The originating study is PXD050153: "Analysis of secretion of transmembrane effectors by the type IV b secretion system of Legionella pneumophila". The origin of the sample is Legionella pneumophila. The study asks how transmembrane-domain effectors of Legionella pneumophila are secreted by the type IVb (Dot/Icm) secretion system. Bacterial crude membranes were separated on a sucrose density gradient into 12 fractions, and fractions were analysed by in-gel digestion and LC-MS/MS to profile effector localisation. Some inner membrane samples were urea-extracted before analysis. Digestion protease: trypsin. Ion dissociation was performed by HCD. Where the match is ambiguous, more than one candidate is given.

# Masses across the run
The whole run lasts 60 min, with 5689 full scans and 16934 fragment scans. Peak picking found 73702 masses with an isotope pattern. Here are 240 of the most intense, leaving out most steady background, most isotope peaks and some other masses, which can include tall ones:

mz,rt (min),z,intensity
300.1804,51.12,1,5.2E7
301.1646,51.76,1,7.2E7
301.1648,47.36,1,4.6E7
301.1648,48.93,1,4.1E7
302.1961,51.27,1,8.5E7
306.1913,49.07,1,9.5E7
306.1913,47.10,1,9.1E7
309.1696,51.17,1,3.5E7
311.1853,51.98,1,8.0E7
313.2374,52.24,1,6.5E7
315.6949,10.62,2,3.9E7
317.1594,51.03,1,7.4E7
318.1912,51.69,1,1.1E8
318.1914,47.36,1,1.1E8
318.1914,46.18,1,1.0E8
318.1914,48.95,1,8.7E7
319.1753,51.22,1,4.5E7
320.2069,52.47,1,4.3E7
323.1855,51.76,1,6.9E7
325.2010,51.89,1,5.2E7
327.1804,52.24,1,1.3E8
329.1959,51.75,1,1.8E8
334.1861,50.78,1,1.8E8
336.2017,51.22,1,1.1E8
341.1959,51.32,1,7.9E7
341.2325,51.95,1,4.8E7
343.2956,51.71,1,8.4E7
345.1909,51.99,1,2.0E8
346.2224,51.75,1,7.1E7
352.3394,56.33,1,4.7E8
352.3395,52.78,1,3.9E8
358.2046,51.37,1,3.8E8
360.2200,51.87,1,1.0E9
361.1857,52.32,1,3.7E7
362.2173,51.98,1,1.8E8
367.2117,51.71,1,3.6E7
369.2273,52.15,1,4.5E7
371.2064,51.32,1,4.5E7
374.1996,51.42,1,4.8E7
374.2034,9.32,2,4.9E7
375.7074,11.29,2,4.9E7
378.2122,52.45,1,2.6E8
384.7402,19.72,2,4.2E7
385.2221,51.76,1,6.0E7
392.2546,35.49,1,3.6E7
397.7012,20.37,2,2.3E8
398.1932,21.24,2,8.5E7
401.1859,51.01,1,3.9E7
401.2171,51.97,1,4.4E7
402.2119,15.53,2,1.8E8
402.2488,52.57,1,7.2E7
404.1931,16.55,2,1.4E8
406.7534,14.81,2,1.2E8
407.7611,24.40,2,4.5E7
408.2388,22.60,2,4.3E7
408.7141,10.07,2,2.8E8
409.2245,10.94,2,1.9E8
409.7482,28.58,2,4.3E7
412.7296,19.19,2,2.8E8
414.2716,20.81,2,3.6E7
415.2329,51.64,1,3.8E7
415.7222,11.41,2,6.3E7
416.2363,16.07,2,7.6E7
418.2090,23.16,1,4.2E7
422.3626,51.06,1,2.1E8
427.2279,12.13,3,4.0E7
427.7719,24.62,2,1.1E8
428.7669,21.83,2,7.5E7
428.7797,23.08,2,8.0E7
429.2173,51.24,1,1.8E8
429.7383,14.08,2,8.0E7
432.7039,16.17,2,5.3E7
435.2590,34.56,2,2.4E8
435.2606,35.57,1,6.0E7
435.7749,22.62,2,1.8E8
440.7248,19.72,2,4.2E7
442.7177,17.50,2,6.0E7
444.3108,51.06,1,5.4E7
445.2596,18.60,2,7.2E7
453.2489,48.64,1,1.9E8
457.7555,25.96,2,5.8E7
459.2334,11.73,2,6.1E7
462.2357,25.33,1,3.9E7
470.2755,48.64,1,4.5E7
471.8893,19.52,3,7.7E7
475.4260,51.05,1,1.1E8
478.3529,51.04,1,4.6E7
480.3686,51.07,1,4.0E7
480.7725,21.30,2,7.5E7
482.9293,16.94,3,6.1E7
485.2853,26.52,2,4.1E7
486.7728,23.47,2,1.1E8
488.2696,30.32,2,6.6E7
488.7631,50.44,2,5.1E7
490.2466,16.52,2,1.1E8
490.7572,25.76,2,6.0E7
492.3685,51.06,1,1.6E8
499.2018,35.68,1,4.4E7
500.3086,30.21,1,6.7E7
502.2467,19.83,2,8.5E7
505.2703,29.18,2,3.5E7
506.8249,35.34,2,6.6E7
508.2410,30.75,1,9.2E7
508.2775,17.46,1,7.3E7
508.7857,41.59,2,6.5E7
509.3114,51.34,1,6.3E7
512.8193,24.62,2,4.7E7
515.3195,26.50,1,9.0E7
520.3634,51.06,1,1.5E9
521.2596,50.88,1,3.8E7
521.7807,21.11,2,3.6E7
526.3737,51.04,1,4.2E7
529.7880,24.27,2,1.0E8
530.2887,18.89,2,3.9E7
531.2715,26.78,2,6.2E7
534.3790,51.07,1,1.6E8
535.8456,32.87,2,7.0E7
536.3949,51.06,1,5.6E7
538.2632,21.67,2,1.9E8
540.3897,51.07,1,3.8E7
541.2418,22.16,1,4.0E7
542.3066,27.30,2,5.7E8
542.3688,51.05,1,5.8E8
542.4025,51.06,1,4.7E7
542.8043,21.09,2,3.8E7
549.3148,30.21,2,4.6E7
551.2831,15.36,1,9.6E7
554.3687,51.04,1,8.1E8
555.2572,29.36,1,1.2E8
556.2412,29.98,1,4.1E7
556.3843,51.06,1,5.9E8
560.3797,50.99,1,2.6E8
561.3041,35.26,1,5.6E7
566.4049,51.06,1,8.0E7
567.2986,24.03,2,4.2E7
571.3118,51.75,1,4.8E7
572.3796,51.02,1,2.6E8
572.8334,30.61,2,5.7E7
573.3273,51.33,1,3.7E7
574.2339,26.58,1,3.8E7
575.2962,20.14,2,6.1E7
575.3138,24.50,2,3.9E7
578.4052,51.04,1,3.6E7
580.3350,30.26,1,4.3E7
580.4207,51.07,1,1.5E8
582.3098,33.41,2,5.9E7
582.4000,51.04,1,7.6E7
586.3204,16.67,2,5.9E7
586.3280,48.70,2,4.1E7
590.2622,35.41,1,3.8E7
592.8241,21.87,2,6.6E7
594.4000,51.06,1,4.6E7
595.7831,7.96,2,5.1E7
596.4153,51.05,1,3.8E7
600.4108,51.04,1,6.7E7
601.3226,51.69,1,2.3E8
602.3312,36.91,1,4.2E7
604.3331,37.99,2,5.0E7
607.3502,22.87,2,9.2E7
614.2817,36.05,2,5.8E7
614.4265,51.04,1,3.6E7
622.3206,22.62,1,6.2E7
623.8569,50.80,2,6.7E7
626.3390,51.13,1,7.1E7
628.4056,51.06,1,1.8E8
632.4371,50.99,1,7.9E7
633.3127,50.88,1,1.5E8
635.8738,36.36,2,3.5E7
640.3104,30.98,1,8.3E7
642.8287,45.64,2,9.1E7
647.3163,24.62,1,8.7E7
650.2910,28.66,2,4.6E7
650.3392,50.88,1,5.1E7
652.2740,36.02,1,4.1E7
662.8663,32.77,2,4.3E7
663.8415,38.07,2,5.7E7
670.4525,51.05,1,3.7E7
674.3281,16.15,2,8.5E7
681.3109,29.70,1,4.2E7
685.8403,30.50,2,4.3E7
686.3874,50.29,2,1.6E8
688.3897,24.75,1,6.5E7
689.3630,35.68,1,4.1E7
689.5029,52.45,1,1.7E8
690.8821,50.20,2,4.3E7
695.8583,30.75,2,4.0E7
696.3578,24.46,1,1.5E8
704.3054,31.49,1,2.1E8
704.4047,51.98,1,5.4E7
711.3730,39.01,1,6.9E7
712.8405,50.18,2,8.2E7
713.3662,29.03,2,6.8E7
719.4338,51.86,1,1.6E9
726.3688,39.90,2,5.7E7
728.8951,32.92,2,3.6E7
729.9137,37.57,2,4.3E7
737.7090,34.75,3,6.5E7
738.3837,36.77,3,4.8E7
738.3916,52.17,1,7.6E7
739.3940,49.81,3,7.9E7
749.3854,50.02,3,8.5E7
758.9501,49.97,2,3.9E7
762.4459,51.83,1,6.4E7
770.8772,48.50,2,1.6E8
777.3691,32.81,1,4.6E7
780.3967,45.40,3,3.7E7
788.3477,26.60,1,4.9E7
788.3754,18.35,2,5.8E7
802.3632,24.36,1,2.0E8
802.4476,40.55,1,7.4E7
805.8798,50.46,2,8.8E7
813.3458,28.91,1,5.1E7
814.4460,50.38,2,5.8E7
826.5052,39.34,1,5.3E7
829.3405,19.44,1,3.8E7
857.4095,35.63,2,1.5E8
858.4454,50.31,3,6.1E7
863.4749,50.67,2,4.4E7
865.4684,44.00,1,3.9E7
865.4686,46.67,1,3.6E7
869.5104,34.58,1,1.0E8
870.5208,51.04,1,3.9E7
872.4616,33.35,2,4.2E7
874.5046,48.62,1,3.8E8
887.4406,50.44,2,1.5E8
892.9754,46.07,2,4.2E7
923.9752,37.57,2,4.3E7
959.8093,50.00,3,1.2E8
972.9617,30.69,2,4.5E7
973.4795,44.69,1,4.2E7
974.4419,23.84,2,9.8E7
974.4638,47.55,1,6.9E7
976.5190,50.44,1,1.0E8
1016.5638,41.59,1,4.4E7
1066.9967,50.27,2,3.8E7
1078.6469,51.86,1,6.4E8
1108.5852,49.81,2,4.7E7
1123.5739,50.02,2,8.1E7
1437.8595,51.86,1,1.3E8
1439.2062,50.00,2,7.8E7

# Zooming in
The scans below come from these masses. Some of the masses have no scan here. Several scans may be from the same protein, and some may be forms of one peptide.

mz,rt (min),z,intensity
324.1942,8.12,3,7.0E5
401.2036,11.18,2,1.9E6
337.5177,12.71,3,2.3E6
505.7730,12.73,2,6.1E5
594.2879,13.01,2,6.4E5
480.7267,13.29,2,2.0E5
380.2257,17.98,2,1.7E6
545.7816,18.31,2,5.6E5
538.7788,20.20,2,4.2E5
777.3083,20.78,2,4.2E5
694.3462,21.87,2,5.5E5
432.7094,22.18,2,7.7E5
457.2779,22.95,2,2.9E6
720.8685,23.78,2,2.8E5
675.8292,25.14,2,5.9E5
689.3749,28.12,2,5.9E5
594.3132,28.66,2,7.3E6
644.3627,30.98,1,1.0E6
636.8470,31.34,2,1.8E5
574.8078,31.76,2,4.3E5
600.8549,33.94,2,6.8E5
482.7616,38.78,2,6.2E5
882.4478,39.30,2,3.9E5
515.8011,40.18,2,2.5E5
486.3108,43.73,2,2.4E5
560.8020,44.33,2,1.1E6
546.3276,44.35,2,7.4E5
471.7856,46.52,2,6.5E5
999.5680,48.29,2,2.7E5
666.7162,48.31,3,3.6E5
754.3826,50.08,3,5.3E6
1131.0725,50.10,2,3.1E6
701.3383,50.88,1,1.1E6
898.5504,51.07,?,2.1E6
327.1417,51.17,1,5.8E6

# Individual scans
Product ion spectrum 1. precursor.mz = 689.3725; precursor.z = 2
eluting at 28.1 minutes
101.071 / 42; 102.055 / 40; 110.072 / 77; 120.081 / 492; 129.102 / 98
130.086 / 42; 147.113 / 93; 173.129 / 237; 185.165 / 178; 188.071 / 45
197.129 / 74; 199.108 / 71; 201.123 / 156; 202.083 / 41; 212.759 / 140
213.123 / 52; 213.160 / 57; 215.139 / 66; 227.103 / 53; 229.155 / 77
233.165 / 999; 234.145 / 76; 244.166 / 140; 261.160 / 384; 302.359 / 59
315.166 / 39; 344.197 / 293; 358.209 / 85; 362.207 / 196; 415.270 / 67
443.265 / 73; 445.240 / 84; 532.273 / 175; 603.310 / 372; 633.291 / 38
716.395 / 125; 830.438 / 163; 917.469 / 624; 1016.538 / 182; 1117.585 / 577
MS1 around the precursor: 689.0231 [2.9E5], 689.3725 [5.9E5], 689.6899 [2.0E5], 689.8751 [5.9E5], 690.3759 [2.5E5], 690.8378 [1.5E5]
Interpretation: FITVSNIASSNPK, firm
Protein: Glycine--tRNA ligase beta subunit (glyS, Q5ZUF9)
Peak annotations: 120.08: imm(F), 129.10: y1-H2O, 130.09: y1-NH3, 147.11: y1, 173.13: internal-TV-CO, 197.13: internal-IT-H2O, 201.12: internal-TV, 202.08: internal-SN, 215.14: internal-IT, 233.17: a2, 244.17: y2, 261.16: b2, 315.17: internal-SNI, 344.20: b3-H2O, 358.21: y3, 362.21: b3, 443.27: b4-H2O, 445.24: y4, 532.27: y5, 603.31: y6, 716.40: y7, 830.44: y8, 917.47: y9, 1016.54: y10, 1117.59: y11

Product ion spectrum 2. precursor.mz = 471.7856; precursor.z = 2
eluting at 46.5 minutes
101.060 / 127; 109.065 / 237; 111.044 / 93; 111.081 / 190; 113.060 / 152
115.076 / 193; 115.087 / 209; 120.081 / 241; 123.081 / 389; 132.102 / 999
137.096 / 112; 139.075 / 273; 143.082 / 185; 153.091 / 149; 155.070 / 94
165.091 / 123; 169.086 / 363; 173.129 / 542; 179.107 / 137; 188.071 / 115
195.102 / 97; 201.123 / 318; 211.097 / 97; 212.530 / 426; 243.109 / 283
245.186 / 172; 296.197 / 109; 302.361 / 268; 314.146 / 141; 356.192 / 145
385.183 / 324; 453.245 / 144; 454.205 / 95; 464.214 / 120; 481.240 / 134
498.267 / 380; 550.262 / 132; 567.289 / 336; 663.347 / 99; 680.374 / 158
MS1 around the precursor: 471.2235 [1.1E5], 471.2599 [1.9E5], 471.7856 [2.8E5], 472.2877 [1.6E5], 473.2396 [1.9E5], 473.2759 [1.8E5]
Interpretation: AANQIISIL, firm
Protein: ABC transporter substrate-binding protein (JBJ86_11130, A0AAN5PKB6)
Peak annotations: 115.09: a2, 132.10: y1, 143.08: b2, 245.19: y2, 314.15: internal-ANQ, 356.19: internal-NQI, 385.18: b4, 481.24: b5-NH3, 498.27: b5, 680.37: b7-H2O

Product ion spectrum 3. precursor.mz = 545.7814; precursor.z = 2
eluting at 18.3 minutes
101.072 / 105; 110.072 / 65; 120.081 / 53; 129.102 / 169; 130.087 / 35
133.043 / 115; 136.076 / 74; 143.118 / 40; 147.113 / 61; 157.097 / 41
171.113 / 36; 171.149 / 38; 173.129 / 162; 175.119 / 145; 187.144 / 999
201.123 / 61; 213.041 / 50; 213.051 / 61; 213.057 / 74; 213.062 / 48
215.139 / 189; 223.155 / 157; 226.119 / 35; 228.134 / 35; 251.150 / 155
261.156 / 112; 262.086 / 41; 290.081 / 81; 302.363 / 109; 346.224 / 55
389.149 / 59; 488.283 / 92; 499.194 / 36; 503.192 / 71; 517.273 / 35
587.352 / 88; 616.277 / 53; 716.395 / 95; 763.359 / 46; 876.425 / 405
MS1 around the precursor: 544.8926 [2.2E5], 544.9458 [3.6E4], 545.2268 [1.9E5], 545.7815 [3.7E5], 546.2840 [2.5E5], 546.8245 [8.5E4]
Interpretation: TLC[+57.0215]EVNINK, firm
Protein: Phenylalanine--tRNA ligase beta subunit (pheT, Q5ZS09)
Peak annotations: 129.10: y1-H2O, 130.09: y1-NH3, 133.04: imm(C(cam)), 147.11: y1, 187.14: a2, 215.14: b2, 228.13: internal-NI, 261.16: y2, 262.09: internal-C[+57.0215]E-CO, 290.08: internal-C[+57.0215]E, 389.15: internal-C[+57.0215]EV, 488.28: y4, 503.19: internal-C[+57.0215]EVN, 587.35: y5, 716.40: y6, 876.43: y7

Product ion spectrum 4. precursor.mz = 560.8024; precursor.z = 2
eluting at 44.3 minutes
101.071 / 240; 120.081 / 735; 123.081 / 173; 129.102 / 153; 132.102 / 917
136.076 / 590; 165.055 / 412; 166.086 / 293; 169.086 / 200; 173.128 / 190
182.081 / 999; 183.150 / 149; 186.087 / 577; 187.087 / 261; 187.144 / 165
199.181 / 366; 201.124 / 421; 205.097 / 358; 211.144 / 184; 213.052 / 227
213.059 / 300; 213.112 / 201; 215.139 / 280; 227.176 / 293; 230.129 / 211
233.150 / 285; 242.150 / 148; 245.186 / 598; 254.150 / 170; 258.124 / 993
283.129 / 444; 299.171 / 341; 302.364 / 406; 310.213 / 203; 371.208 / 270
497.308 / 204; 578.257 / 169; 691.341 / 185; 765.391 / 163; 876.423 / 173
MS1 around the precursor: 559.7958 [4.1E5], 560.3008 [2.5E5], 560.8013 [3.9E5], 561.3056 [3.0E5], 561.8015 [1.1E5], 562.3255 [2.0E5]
Interpretation: FGASSQLGQLL, firm
Protein: Intermembrane phospholipid transport system permease protein MlaE (ttg2B_1, A0A378K6B1)
Peak annotations: 101.07: imm(Q), 120.08: imm(F), 132.10: y1, 187.09: b2-H2O, 205.10: b2, 227.18: y2-H2O, 245.19: y2, 258.12: b3-H2O, 299.17: internal-QLG, 578.26: b6, 691.34: b7, 876.42: b9

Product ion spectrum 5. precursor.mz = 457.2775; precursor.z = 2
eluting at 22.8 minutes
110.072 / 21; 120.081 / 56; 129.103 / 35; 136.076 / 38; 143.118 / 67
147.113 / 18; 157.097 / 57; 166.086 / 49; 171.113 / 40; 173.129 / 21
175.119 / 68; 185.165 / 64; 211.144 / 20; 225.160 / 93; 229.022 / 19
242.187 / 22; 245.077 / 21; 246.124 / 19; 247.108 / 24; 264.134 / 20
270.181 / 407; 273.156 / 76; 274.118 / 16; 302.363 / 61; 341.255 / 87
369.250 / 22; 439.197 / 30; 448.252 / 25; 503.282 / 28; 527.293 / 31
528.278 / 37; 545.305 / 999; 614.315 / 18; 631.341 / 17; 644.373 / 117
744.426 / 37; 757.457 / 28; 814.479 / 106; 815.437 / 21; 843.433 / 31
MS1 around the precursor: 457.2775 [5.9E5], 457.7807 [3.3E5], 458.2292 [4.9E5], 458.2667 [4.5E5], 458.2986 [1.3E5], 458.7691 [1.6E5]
Interpretation: VGLVPSSVR, firm
Protein: Alanine dehydrogenase (ald, A0A131MLB3)
Peak annotations: 129.10: a2, 143.12: internal-GL-CO, 157.10: b2, 171.11: internal-GL, 175.12: y1, 242.19: a3, 270.18: b3, 273.16: y5++, 341.26: a4, 369.25: b4, 448.25: y4, 527.29: y5-H2O, 528.28: y5-NH3, 545.31: y5, 644.37: y6, 757.46: y7, 814.48: y8

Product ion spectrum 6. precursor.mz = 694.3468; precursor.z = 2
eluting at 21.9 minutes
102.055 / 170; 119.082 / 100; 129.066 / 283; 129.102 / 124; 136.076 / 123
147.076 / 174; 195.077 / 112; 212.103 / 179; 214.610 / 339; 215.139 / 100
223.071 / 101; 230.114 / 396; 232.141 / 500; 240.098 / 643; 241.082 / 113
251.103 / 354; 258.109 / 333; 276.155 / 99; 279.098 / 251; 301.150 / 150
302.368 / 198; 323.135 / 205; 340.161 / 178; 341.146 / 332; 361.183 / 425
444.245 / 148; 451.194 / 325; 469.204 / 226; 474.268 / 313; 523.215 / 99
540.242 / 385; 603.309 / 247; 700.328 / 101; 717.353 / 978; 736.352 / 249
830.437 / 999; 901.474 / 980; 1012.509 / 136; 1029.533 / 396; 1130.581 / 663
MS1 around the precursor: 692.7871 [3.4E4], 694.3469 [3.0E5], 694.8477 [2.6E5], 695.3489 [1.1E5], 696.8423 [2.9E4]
Interpretation: EQTQALNEIEGR, firm
Protein: Dot/Icm T4SS effector LegC4 (legC4, A0AAN5T1Z5)
Peak annotations: 102.06: a1, 230.11: a2, 232.14: y2, 240.10: b2-H2O, 241.08: b2-NH3, 258.11: b2, 301.15: internal-TQA, 341.15: b3-H2O, 361.18: y3, 469.20: b4-H2O, 474.27: y4, 540.24: b5-H2O, 603.31: y5, 700.33: y6-NH3, 717.35: y6, 830.44: y7, 901.47: y8, 1012.51: y9-NH3, 1029.53: y9, 1130.58: y10

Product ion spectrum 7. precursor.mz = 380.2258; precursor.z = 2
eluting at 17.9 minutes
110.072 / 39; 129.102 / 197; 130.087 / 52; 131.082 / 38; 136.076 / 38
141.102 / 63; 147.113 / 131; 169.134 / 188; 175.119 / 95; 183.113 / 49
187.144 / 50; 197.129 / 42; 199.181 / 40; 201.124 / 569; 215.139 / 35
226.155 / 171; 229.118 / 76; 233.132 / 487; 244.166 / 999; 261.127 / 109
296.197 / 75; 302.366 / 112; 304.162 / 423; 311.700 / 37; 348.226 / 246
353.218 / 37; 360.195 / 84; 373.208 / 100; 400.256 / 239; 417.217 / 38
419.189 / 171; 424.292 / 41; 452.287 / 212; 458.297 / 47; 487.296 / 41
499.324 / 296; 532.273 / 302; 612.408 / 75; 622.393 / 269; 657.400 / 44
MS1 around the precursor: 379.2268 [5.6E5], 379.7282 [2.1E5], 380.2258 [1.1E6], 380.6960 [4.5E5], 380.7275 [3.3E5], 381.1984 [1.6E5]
Interpretation: M[+15.9949]LVGVPK, firm
Protein: Alanine dehydrogenase (ald, A0A131MLB3)
Peak annotations: 129.10: y1-H2O, 130.09: y1-NH3, 147.11: y1, 197.13: b2-CH4SO, 226.16: y2-H2O, 233.13: a2, 244.17: y2, 261.13: b2, 296.20: b3-CH4SO, 348.23: precursor-CH4SO++, 353.22: b4-CH4SO, 360.20: b3, 400.26: y4, 417.22: b4, 452.29: b5-CH4SO, 499.32: y5, 612.41: y6

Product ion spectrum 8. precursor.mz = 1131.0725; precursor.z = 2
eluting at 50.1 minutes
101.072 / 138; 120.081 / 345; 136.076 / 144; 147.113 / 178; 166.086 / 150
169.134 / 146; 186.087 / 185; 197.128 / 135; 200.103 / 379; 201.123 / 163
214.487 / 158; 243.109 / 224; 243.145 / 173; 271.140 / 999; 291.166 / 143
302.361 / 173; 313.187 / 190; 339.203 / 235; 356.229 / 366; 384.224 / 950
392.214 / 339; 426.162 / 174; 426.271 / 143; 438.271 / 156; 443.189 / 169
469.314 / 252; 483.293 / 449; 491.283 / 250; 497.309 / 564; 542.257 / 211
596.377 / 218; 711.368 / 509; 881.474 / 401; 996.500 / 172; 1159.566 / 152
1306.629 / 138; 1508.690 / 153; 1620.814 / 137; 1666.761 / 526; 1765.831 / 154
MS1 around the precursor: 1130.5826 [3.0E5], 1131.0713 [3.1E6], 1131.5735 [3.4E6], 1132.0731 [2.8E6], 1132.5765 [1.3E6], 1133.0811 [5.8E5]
Interpretation: NAGAEVVDTADDVFANAELIVK, good
Protein: Alanine dehydrogenase (ald, A0A131MLB3)
Peak annotations: 120.08: imm(F), 147.11: y1, 186.09: b2, 243.11: b3, 426.16: b5-NH3, 443.19: b5, 542.26: b6, 1620.81: y15

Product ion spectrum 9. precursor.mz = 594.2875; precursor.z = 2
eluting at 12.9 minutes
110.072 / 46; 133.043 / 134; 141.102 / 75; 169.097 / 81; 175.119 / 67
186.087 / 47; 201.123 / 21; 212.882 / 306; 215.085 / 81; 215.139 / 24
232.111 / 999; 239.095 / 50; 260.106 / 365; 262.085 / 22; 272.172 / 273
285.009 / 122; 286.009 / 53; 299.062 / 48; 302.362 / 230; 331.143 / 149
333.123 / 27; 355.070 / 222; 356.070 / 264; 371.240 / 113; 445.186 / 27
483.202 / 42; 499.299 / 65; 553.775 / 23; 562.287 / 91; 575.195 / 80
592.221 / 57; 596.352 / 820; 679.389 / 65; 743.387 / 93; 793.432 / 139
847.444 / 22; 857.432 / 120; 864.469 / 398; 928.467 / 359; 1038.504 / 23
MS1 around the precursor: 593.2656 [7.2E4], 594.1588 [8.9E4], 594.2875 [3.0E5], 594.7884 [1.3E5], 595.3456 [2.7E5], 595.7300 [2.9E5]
Interpretation: C[+57.0215]VANM[+15.9949]PGAVPR, firm
Protein: Alanine dehydrogenase (ald, A0A131MLB3)
Peak annotations: 133.04: a1, 175.12: y1, 186.09: internal-AN, 232.11: a2, 260.11: b2, 262.09: internal-NM[+15.9949], 272.17: y2, 331.14: b3, 333.12: internal-ANM[+15.9949], 371.24: y3, 445.19: b4, 499.30: y5, 562.29: precursor-CH4SO++, 575.20: b5-NH3, 592.22: b5, 596.35: y6, 679.39: y7-CH4SO, 743.39: y7, 793.43: y8-CH4SO, 857.43: y8, 864.47: y9-CH4SO, 928.47: y9

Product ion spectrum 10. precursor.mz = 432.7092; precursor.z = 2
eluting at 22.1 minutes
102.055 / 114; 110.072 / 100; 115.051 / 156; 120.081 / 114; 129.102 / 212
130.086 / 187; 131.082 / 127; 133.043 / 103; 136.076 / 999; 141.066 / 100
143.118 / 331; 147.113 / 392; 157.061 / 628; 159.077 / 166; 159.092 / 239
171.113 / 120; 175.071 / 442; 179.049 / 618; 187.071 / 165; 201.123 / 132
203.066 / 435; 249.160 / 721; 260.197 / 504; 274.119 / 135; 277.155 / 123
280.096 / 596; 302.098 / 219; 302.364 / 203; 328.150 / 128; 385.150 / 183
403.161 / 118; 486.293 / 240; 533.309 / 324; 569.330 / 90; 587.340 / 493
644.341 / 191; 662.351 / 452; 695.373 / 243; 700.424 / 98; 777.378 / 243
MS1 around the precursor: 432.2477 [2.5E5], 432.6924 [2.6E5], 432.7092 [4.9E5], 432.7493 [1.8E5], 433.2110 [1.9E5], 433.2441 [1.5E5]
Interpretation: SDESWLK, firm
Protein: Glycosyltransferase (JBJ86_06435, A0AAN5PHC5)
Peak annotations: 102.06: imm(E), 129.10: y1-H2O, 130.09: y1-NH3, 147.11: y1, 159.09: imm(W), 175.07: a2, 203.07: b2, 260.20: y2, 385.15: internal-ESW-H2O, 403.16: internal-ESW, 533.31: y4, 644.34: y5-H2O, 662.35: y5, 777.38: y6

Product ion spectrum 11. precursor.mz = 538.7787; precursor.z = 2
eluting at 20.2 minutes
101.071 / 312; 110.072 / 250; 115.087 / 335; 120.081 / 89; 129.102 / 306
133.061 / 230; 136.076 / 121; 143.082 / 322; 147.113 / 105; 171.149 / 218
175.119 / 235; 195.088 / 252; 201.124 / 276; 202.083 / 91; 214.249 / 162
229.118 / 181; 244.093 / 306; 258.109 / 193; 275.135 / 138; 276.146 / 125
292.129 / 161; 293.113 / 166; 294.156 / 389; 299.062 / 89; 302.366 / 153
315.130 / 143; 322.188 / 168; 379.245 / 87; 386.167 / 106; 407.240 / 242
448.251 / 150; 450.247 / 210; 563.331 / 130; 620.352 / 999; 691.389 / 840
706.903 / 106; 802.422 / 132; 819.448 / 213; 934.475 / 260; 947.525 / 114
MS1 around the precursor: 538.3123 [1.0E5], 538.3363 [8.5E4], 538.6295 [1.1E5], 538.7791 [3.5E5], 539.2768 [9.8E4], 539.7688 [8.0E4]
Interpretation: AADQAGIQFR, firm
Protein: tRNA uridine 5-carboxymethylaminomethyl modification enzyme MnmG (mnmG, Q5ZRJ2)
Peak annotations: 101.07: imm(Q), 115.09: a2, 120.08: imm(F), 143.08: b2, 175.12: y1, 244.09: internal-DQ, 258.11: b3, 315.13: internal-ADQ, 322.19: y2, 386.17: b4, 450.25: y3, 563.33: y4, 620.35: y5, 691.39: y6, 802.42: y7-NH3, 819.45: y7, 934.48: y8

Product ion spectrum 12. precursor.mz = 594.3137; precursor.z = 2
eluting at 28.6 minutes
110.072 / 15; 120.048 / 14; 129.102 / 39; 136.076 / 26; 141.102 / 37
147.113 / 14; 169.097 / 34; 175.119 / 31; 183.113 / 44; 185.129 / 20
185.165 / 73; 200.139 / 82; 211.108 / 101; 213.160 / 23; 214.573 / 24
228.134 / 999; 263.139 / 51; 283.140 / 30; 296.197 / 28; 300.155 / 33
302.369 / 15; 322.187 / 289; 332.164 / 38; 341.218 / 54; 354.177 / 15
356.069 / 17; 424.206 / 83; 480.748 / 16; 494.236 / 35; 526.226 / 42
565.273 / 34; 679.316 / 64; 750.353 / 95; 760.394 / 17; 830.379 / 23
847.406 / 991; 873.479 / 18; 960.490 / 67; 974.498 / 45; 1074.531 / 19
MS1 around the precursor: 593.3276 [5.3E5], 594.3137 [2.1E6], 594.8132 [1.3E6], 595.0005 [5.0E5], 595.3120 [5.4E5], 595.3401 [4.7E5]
Interpretation: INIPANAGDFR, firm
Protein: Glycosyltransferase (JBJ86_06435, A0AAN5PHC5)
Peak annotations: 141.10: internal-PA-CO, 169.10: internal-PA, 175.12: y1, 200.14: a2, 211.11: b2-NH3, 228.13: b2, 283.14: y5++, 322.19: y2, 341.22: b3, 354.18: internal-PANA, 424.21: y8++, 480.75: y9++, 494.24: y4, 526.23: internal-PANAGD, 565.27: y5, 679.32: y6, 750.35: y7, 830.38: y8-NH3, 847.41: y8, 960.49: y9, 1074.53: y10

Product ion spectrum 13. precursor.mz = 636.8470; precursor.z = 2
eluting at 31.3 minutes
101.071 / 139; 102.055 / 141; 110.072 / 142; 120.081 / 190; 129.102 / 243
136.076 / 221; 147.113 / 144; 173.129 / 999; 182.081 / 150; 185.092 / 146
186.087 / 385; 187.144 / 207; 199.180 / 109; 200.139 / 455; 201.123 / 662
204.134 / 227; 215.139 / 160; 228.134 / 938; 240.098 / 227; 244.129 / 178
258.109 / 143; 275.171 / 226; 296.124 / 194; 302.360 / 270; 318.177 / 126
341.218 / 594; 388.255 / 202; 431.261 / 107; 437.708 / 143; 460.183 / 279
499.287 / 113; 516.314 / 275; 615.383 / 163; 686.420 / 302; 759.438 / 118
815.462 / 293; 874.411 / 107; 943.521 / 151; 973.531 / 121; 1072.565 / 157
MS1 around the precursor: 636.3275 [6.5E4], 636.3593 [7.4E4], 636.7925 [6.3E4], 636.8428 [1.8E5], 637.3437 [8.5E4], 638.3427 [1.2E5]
Interpretation: SLEQEAVQLAGK, firm
Protein: DNA polymerase I (polI, Q5ZZB2)
Peak annotations: 101.07: imm(Q), 102.06: imm(E), 129.10: y1-H2O, 147.11: y1, 173.13: a2, 201.12: b2, 204.13: y2, 275.17: y3, 341.22: internal-VQL, 388.26: y4, 499.29: y5-NH3, 516.31: y5, 615.38: y6, 686.42: y7, 815.46: y8, 943.52: y9, 1072.57: y10

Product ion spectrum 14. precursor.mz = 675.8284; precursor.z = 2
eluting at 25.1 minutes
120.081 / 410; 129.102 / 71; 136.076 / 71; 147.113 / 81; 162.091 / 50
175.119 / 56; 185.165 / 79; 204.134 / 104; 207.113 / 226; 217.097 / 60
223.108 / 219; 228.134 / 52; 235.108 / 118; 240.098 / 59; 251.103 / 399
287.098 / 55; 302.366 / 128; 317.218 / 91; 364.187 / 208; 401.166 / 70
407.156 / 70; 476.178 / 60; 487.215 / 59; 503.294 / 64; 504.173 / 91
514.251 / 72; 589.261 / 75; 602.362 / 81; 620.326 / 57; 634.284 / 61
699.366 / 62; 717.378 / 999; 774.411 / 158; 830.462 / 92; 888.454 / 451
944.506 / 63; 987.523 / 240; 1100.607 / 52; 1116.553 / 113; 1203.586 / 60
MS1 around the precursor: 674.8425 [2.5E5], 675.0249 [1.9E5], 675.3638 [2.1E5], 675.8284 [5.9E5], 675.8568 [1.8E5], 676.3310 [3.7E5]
Interpretation: FSGDNLPSTDLGK, firm
Protein: Glycine--tRNA ligase beta subunit (glyS, Q5ZUF9)
Peak annotations: 120.08: imm(F), 129.10: y1-H2O, 147.11: y1, 204.13: y2, 207.11: a2, 217.10: b2-H2O, 228.13: internal-NL, 235.11: b2, 287.10: internal-GDN, 317.22: y3, 401.17: internal-PSTD, 407.16: b4, 504.17: b5-NH3, 514.25: internal-PSTDL, 620.33: y6, 634.28: b6, 699.37: y7-H2O, 717.38: y7, 830.46: y8, 944.51: y9, 1116.55: y11, 1203.59: y12

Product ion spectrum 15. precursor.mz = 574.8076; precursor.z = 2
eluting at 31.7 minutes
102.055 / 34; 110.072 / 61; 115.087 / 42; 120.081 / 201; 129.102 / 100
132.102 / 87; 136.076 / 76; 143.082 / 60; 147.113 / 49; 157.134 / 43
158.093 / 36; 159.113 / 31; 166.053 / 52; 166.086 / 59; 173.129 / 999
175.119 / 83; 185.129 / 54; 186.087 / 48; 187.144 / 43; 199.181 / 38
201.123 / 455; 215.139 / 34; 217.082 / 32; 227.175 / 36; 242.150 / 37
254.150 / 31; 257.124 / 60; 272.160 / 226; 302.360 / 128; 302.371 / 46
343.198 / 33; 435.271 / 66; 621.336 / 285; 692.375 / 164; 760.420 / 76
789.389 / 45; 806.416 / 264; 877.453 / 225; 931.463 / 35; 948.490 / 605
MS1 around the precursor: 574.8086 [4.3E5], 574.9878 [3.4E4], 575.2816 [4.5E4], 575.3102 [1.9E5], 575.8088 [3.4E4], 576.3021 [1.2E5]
Interpretation: SIAANAGELFR, firm
Protein: 3-hydroxy-3-methylglutaryl coenzyme A reductase (JBJ86_09770, A0AAN5PGI9)
Peak annotations: 102.06: imm(E), 115.09: internal-AA-CO, 120.08: imm(F), 143.08: internal-AA, 157.13: internal-IA-CO, 158.09: y1-NH3, 173.13: a2, 175.12: y1, 185.13: internal-IA, 186.09: internal-AN, 201.12: b2, 254.15: b3-H2O, 257.12: internal-AAN, 272.16: b3, 343.20: b4, 435.27: y3, 621.34: y5, 692.38: y6, 789.39: y7-NH3, 806.42: y7, 877.45: y8, 931.46: y9-NH3, 948.49: y9

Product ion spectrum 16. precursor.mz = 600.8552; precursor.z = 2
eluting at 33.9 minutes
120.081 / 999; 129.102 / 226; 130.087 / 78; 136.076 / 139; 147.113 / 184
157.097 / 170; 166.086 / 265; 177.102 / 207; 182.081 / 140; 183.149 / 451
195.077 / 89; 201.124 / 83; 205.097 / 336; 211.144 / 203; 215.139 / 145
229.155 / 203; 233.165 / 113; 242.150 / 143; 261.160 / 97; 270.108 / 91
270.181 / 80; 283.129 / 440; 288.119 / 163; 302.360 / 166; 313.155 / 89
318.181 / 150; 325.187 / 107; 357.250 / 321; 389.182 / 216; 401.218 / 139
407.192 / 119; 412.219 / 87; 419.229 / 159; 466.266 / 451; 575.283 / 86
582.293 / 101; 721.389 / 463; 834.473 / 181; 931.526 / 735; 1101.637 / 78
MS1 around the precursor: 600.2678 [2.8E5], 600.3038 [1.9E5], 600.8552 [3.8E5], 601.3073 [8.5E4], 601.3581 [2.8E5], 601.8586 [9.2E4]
Interpretation: VGLPINSYPIK, firm
Protein: Dot/Icm T4SS effector LegC4 (legC4, A0AAN5T1Z5)
Peak annotations: 129.10: a2, 130.09: y1-NH3, 136.08: imm(Y), 147.11: y1, 157.10: b2, 270.18: b3, 325.19: internal-PIN, 357.25: y3, 412.22: internal-PINS, 466.27: y8++, 575.28: internal-PINSY, 721.39: y6, 834.47: y7, 931.53: y8, 1101.64: y10

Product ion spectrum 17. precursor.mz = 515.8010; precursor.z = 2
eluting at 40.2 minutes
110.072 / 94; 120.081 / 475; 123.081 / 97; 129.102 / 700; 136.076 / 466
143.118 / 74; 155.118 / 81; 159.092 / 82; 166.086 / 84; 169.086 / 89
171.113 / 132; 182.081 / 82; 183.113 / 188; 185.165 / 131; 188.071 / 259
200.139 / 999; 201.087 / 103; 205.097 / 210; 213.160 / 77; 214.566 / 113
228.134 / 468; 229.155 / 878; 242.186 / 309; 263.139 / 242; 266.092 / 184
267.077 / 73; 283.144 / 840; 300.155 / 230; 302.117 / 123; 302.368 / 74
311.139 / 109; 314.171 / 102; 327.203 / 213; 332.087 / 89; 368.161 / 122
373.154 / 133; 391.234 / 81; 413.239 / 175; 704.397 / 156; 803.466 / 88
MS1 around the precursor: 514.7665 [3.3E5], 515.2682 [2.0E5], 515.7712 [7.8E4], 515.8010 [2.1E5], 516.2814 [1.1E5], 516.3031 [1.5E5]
Interpretation: NLVAELKPF, firm
Protein: Glycine--tRNA ligase beta subunit (glyS, Q5ZUF9)
Peak annotations: 120.08: imm(F), 166.09: y1, 200.14: a2, 228.13: b2, 263.14: y2, 300.16: internal-VAE, 314.17: internal-AEL, 327.20: b3, 391.23: y3, 413.24: internal-LVAE, 704.40: y6, 803.47: y7

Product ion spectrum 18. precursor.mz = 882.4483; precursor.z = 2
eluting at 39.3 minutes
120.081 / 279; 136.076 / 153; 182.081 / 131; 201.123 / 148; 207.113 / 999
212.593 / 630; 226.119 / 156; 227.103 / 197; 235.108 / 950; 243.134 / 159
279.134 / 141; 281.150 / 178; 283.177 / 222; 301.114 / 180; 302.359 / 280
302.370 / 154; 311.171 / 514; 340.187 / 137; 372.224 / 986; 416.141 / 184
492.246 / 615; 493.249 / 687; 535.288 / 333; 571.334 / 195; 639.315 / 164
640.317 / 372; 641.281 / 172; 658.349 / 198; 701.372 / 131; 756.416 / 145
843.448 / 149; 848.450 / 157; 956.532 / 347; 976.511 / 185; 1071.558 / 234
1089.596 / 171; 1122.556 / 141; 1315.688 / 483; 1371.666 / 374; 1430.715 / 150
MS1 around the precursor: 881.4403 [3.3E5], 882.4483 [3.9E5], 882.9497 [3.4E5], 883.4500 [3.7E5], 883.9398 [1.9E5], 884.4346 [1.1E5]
Interpretation: SFVDPELQEALYPQK, firm
Protein: Phenylalanine--tRNA ligase beta subunit (pheT, Q5ZS09)
Peak annotations: 120.08: imm(F), 136.08: imm(Y), 207.11: a2, 226.12: internal-PQ, 227.10: internal-PE, 235.11: b2, 243.13: internal-EL, 340.19: internal-PEL, 372.22: y3, 535.29: y4, 658.35: y11++, 848.45: y7, 976.51: y8, 1089.60: y9, 1315.69: y11, 1430.72: y12

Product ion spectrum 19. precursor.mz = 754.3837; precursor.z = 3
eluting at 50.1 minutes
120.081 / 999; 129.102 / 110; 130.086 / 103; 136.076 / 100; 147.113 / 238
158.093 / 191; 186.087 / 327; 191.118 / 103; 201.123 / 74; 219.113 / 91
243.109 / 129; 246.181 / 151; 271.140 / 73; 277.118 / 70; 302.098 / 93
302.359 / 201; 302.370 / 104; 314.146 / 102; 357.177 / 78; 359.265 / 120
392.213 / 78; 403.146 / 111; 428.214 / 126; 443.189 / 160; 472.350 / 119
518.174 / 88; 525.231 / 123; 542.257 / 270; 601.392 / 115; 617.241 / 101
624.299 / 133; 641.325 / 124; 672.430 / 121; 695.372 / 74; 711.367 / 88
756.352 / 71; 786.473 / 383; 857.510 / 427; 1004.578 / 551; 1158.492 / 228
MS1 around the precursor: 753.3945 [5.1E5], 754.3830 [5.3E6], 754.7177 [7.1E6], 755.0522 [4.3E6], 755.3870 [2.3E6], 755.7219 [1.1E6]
The same neutral mass as scan 8, in a different charge state and at about the same time. Recurring here: scan 8's b2, b3, b5, b6 and y1.
Interpretation: NAGAEVVDTADDVFANAELIVK, firm
Protein: Alanine dehydrogenase (ald, A0A131MLB3)
Peak annotations: 120.08: imm(F), 129.10: y1-H2O, 130.09: y1-NH3, 147.11: y1, 158.09: a2, 186.09: b2, 191.12: internal-FA-CO, 219.11: internal-FA, 243.11: b3, 246.18: y2, 302.10: internal-ADD, 314.15: b4, 357.18: internal-GAEV, 359.27: y3, 403.15: internal-DTAD, 428.21: internal-NAEL, 443.19: b5, 472.35: y4, 525.23: b6-NH3, 542.26: b6, 601.39: y5, 624.30: b7-NH3, 641.33: b7, 672.43: y6, 756.35: b8, 786.47: y7, 857.51: y8, 1004.58: y9, 1158.49: b12

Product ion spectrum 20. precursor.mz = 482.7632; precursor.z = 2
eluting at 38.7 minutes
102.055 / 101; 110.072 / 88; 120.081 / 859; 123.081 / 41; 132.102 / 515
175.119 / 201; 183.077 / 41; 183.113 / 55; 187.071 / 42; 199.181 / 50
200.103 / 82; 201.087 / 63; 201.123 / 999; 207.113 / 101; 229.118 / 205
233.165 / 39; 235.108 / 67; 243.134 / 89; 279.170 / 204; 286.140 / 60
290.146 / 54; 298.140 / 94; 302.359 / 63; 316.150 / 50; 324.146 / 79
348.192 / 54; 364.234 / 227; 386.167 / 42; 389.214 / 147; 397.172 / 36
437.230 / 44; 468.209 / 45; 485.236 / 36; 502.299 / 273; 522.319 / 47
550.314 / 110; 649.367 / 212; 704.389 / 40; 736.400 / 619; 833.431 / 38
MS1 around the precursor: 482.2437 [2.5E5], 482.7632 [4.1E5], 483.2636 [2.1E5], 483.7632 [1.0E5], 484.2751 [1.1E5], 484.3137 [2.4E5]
Interpretation: DLSFLVDR, good
Protein: Phenylalanine--tRNA ligase beta subunit (pheT, Q5ZS09)
Peak annotations: 120.08: imm(F), 175.12: y1, 201.12: a2, 207.11: internal-SF-CO, 229.12: b2, 235.11: internal-SF, 290.15: y2, 298.14: b3-H2O, 316.15: b3, 348.19: internal-LSF, 389.21: y3, 502.30: y4, 649.37: y5, 736.40: y6

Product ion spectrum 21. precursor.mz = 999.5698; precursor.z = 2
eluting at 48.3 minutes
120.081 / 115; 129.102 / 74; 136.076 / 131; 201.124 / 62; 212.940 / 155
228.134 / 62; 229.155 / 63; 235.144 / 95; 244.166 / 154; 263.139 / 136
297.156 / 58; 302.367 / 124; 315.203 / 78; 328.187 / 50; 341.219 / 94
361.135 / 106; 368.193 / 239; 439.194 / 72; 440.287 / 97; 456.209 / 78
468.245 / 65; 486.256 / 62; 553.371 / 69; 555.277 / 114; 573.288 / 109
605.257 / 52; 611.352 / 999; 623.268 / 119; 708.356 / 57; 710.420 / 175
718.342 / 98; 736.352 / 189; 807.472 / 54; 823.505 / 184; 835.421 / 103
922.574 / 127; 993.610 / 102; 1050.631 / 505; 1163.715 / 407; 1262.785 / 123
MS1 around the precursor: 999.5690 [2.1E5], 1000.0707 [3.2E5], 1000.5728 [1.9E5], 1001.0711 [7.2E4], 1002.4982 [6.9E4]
Interpretation: YVSSADLVIGAVLVPGAAAPK, firm
Protein: Alanine dehydrogenase (ald, A0A131MLB3)
Peak annotations: 129.10: y1-H2O, 136.08: imm(Y), 228.13: internal-GAV, 235.14: a2, 244.17: y2, 263.14: b2, 297.16: internal-PGAA, 315.20: y3, 328.19: internal-DLV, 341.22: internal-VIGA, 361.14: internal-SSAD, 368.19: internal-PGAAA, 605.26: b6-H2O, 611.35: y7, 623.27: b6, 708.36: a7, 710.42: y8, 718.34: b7-H2O, 736.35: b7, 823.51: y9, 835.42: b8, 922.57: y10, 993.61: y11, 1050.63: y12, 1163.72: y13, 1262.79: y14

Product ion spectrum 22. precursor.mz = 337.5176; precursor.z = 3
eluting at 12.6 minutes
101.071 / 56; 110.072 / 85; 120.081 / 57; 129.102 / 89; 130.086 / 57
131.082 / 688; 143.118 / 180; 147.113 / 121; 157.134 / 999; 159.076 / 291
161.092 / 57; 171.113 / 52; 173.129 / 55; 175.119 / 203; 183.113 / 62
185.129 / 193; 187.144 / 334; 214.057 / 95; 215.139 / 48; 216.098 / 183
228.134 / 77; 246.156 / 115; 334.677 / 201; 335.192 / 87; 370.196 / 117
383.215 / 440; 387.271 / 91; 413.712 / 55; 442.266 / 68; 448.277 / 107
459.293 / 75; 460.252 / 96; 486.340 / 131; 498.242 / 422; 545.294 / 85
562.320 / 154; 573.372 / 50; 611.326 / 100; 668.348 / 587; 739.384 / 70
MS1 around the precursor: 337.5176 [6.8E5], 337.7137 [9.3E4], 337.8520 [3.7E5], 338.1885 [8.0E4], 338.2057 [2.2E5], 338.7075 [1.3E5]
Interpretation: ALSAGLDHAR, tentative; else AISAGLDHAR, tentative
Leucine and isoleucine cannot be told apart here.
Protein: Glycosyltransferase (JBJ86_06435, A0AAN5PHC5)
Peak annotations (first sequence): 110.07: imm(H), 131.08: internal-SA-CO, 143.12: internal-GL-CO, 157.13: a2, 159.08: internal-SA, 171.11: internal-GL, 175.12: y1, 185.13: b2, 216.10: internal-SAG, 246.16: y2, 334.68: y6++, 370.20: y7++, 383.22: y3, 413.71: y8++, 498.24: y4, 611.33: y5, 668.35: y6, 739.38: y7

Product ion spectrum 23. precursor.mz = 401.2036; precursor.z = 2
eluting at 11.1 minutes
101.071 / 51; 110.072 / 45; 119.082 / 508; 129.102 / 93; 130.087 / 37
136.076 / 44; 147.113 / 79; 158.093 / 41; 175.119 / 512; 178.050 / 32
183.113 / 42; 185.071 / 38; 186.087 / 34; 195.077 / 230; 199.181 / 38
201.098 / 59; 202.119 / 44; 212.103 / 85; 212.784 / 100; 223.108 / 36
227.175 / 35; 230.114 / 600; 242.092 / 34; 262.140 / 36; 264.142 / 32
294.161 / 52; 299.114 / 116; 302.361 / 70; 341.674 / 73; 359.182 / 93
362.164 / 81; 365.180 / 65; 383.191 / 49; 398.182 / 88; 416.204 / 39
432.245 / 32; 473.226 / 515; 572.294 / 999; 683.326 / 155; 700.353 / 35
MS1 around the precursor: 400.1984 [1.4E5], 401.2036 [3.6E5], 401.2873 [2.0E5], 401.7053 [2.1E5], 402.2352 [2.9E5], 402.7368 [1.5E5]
Interpretation: unassigned

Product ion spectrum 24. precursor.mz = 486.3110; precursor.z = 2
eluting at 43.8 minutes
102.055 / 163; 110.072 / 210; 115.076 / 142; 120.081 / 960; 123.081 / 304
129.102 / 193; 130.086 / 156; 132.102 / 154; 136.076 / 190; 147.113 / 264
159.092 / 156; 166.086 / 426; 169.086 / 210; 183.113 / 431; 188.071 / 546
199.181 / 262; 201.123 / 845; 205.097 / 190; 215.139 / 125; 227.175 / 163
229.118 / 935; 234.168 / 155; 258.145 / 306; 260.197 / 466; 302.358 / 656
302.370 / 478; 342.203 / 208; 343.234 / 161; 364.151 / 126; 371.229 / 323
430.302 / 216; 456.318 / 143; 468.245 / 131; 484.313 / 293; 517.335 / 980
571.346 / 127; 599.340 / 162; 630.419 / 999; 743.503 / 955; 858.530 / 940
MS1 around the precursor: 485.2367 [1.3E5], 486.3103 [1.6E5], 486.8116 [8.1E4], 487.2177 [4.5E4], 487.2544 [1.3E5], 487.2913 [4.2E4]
Interpretation: IDILSGIIK, firm
Protein: Intermembrane phospholipid transport system permease protein MlaE (ttg2B_1, A0A378K6B1)
Peak annotations: 129.10: y1-H2O, 130.09: y1-NH3, 147.11: y1, 199.18: internal-IL-CO, 201.12: a2, 227.18: internal-IL, 229.12: b2, 258.15: internal-LSG, 260.20: y2, 342.20: b3, 371.23: internal-ILSG, 430.30: y4, 517.34: y5, 571.35: a6, 599.34: b6, 630.42: y6, 743.50: y7, 858.53: y8

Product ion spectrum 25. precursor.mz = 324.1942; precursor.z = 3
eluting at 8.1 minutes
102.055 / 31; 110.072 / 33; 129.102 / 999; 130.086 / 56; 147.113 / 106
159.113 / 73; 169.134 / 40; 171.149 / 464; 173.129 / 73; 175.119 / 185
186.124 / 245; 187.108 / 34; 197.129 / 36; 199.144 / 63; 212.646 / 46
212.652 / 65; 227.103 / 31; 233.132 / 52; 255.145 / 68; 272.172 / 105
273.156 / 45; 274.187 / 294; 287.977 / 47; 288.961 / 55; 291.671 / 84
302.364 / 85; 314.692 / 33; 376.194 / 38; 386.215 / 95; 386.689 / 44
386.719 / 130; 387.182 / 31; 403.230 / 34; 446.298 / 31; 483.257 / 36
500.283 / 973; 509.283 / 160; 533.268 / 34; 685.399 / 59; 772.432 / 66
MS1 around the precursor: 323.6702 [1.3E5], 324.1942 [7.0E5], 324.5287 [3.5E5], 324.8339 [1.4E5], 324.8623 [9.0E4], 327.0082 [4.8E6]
Interpretation: VVSGKPEVR, firm
Protein: Phosphoribosylformylglycinamidine cyclo-ligase (purM, Q5ZUW5)
Peak annotations: 102.06: imm(E), 159.11: internal-VS-CO, 171.15: a2, 175.12: y1, 186.12: internal-GK, 187.11: internal-VS, 199.14: b2, 227.10: internal-PE, 255.15: internal-SGK-H2O, 273.16: internal-SGK, 274.19: y2, 314.69: y5++, 386.72: y7++, 403.23: y3, 483.26: y4-NH3, 500.28: y4, 685.40: y6, 772.43: y7

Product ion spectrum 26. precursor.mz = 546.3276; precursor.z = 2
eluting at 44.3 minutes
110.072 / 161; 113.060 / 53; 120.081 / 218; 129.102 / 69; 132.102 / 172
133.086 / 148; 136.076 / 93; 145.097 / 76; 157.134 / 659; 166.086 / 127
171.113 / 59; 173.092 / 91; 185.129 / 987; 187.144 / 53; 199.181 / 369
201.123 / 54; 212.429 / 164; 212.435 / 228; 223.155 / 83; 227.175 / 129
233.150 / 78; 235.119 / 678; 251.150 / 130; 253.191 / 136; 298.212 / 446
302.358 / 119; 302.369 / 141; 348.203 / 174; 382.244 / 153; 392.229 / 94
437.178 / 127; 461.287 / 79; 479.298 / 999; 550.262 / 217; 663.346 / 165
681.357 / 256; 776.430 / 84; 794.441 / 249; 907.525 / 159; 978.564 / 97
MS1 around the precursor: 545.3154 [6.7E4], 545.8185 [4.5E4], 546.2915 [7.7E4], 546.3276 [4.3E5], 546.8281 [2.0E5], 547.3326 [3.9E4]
Interpretation: LALLSDPHLL, firm
Protein: Alanine dehydrogenase (ald, A0A131MLB3)
Peak annotations: 110.07: imm(H), 132.10: y1, 157.13: a2, 185.13: b2, 201.12: internal-LS, 223.16: internal-HL-CO, 227.18: y2-H2O, 235.12: internal-PH, 251.15: internal-HL, 298.21: b3, 348.20: internal-PHL, 382.24: y3, 437.18: internal-SDPH, 461.29: y4-H2O, 479.30: y4, 663.35: y6-H2O, 681.36: y6, 776.43: y7-H2O, 794.44: y7, 907.53: y8, 978.56: y9

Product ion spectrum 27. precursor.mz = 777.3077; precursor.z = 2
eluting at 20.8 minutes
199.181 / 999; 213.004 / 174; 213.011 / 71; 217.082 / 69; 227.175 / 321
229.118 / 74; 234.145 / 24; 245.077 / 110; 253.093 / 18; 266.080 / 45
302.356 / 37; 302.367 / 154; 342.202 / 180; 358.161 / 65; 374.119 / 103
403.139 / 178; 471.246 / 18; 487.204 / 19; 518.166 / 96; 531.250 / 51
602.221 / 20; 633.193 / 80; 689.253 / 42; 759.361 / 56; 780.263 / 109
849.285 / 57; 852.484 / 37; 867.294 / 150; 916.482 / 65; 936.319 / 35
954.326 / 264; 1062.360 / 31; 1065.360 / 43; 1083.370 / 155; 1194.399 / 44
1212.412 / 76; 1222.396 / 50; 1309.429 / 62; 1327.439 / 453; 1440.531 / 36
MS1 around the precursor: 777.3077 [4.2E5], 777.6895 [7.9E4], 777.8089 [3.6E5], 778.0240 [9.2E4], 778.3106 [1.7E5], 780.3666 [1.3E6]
Interpretation: IIDEESSFDDHC[+57.0215]S, firm
Protein: Glycosyltransferase (JBJ86_06435, A0AAN5PHC5)
Peak annotations: 199.18: a2, 217.08: internal-ES, 227.18: b2, 229.12: internal-ID, 245.08: internal-DE, 253.09: internal-DH, 266.08: y2, 342.20: b3, 358.16: internal-IDE, 374.12: internal-DEE, 403.14: y3, 471.25: b4, 487.20: internal-IDEE, 518.17: y4, 633.19: y5, 780.26: y6, 849.29: y7-H2O, 867.29: y7, 936.32: y8-H2O, 954.33: y8, 1065.36: y9-H2O, 1083.37: y9, 1194.40: y10-H2O, 1212.41: y10, 1309.43: y11-H2O, 1327.44: y11, 1440.53: y12

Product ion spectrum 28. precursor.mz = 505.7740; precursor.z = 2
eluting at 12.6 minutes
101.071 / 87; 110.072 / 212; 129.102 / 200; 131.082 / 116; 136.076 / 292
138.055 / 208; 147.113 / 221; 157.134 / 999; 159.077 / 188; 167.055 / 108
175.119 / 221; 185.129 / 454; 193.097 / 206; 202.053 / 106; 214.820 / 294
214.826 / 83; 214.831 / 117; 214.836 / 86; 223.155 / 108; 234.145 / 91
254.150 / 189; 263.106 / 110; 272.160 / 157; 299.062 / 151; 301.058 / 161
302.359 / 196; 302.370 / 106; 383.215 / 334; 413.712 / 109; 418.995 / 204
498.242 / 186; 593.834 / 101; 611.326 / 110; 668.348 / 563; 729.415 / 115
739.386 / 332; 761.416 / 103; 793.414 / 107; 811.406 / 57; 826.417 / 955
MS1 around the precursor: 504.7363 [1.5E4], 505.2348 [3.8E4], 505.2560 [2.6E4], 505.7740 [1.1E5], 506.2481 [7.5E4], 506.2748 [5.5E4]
Interpretation: ALSAGLDHAR, tentative; else AISAGLDHAR, tentative
Leucine and isoleucine cannot be told apart here.
Protein: Glycosyltransferase (JBJ86_06435, A0AAN5PHC5)
Peak annotations (first sequence): 110.07: imm(H), 131.08: internal-SA-CO, 157.13: a2, 159.08: internal-SA, 175.12: y1, 185.13: b2, 254.15: b3-H2O, 272.16: b3, 383.22: y3, 413.71: y8++, 498.24: y4, 611.33: y5, 668.35: y6, 739.39: y7, 826.42: y8

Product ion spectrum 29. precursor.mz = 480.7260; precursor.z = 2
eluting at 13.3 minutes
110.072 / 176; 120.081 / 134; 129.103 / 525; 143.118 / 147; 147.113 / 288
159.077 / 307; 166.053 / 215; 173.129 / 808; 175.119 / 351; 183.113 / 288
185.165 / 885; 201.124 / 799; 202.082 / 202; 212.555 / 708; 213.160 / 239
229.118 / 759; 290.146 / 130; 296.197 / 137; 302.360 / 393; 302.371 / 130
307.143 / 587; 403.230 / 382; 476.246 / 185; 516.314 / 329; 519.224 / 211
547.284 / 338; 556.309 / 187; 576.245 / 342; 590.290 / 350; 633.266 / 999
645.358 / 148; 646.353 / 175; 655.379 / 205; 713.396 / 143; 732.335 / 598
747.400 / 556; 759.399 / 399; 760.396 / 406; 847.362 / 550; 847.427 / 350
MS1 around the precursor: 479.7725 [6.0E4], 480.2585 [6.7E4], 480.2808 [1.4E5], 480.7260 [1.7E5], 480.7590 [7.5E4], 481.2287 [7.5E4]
Interpretation: IDVGGPDC[+57.0215]K, firm
Protein: FMN-binding glutamate synthase family protein (C3928_00765, A0A2S6F9E0)
Peak annotations: 129.10: y1-H2O, 147.11: y1, 201.12: a2, 229.12: b2, 307.14: y2, 519.22: y4, 576.25: y5, 633.27: y6, 732.34: y7, 847.36: y8
Probably co-isolated: SNNEIIDR (2+, m/z 480.74): 175.12: y1, 202.08: b2, 290.15: y2, 403.23: y3, 516.31: y4, 645.36: y5, 759.40: y6

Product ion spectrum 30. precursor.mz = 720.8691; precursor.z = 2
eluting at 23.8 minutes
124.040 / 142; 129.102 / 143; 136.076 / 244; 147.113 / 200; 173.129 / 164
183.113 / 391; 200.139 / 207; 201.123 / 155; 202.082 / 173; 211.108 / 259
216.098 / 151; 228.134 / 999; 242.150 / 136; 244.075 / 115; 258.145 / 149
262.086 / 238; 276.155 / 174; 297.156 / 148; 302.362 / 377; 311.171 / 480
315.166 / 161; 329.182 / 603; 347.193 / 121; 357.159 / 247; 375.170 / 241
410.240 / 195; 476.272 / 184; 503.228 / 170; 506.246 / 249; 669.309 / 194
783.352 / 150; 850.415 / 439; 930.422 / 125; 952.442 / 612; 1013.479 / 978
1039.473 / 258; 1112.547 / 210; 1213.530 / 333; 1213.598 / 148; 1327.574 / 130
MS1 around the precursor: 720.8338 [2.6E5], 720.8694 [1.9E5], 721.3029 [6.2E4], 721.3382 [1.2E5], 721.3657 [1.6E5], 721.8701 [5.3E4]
Interpretation: LNTVYSTADSIEK, firm
Protein: Alanine dehydrogenase (ald, A0A131MLB3)
Peak annotations: 129.10: y1-H2O, 136.08: imm(Y), 147.11: y1, 173.13: internal-TV-CO, 183.11: internal-TV-H2O, 200.14: a2, 201.12: internal-TV, 211.11: b2-NH3, 216.10: internal-NT, 228.13: b2, 258.15: y2-H2O, 276.16: y2, 297.16: internal-NTV-H2O, 311.17: b3-H2O, 315.17: internal-NTV, 329.18: b3, 410.24: b4-H2O, 476.27: y4, 1013.48: y9, 1112.55: y10, 1213.60: y11

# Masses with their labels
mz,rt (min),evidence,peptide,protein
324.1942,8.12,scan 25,VVSGKPEVR,purM
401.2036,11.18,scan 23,unknown,-
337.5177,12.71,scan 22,ALSAGLDHAR (I or L uncertain),Glycosyltransferase (A0AAN5PHC5)
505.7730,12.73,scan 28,ALSAGLDHAR (I or L uncertain),Glycosyltransferase (A0AAN5PHC5)
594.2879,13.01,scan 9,C[+57.0215]VANM[+15.9949]PGAVPR,ald
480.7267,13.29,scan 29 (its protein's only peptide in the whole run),IDVGGPDC[+57.0215]K,FMN-binding glutamate synthase family protein (A0A2S6F9E0) (rests on one peptide)
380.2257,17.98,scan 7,M[+15.9949]LVGVPK,ald
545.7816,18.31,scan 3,TLC[+57.0215]EVNINK,pheT
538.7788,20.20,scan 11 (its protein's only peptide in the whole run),AADQAGIQFR,mnmG (rests on one peptide)
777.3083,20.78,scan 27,IIDEESSFDDHC[+57.0215]S,Glycosyltransferase (A0AAN5PHC5)
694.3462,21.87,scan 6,EQTQALNEIEGR,legC4
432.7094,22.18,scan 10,SDESWLK,Glycosyltransferase (A0AAN5PHC5)
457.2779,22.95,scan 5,VGLVPSSVR,ald
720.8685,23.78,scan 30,LNTVYSTADSIEK,ald
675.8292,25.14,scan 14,FSGDNLPSTDLGK,glyS
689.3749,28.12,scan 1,FITVSNIASSNPK,glyS
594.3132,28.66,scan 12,INIPANAGDFR,Glycosyltransferase (A0AAN5PHC5)
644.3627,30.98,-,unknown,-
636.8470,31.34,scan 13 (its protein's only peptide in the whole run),SLEQEAVQLAGK,polI (rests on one peptide)
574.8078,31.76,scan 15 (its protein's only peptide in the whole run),SIAANAGELFR,3-hydroxy-3-methylglutaryl coenzyme A reductase (A0AAN5PGI9) (rests on one peptide)
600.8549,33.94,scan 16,VGLPINSYPIK,legC4
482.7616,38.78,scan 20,DLSFLVDR,pheT
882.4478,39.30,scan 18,SFVDPELQEALYPQK,pheT
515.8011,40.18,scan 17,NLVAELKPF,glyS
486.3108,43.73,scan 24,IDILSGIIK,Intermembrane phospholipid transport system permease protein MlaE (A0A378K6B1)
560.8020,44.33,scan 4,FGASSQLGQLL,Intermembrane phospholipid transport system permease protein MlaE (A0A378K6B1)
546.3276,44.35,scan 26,LALLSDPHLL,ald
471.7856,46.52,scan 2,AANQIISIL,ABC transporter substrate-binding protein (A0AAN5PKB6)
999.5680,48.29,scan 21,YVSSADLVIGAVLVPGAAAPK,ald
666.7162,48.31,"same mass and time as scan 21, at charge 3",YVSSADLVIGAVLVPGAAAPK,ald
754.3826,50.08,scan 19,NAGAEVVDTADDVFANAELIVK,ald
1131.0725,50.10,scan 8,NAGAEVVDTADDVFANAELIVK,ald
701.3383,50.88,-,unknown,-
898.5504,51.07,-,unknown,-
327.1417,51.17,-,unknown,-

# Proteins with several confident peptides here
- Scans 1, 14 and 17: 3 peptides of Glycine--tRNA ligase beta subunit (glyS, Q5ZUF9). These scans cover residues 299-311, 436-448 and 518-526 of its 688 residues.
- Scans 3, 18 and 20: 3 peptides of Phenylalanine--tRNA ligase beta subunit (pheT, Q5ZS09). These scans cover residues 63-71, 515-529 and 706-713 of its 793 residues.
- Scans 4 and 24: 2 peptides of Intermembrane phospholipid transport system permease protein MlaE (ttg2B_1, A0A378K6B1). These scans cover residues 80-90 and 196-204 of its 260 residues.
- Scans 5, 7, 8, 9, 19, 21, 26 and 30: 7 peptides of Alanine dehydrogenase (ald, A0A131MLB3). These scans cover residues 1-7, 16-24, 52-73, 215-248, 297-307 and 331-340 of its 373 residues.
- Scans 6 and 16: 2 peptides of Dot/Icm T4SS effector LegC4 (legC4, A0AAN5T1Z5). These scans cover residues 349-360 and 415-425 of its 760 residues.
- Scans 10, 12, 22, 27 and 28: 4 peptides of Glycosyltransferase (JBJ86_06435, A0AAN5PHC5). These scans cover residues 106-115, 155-161, 178-188 and 331-343 of its 343 residues.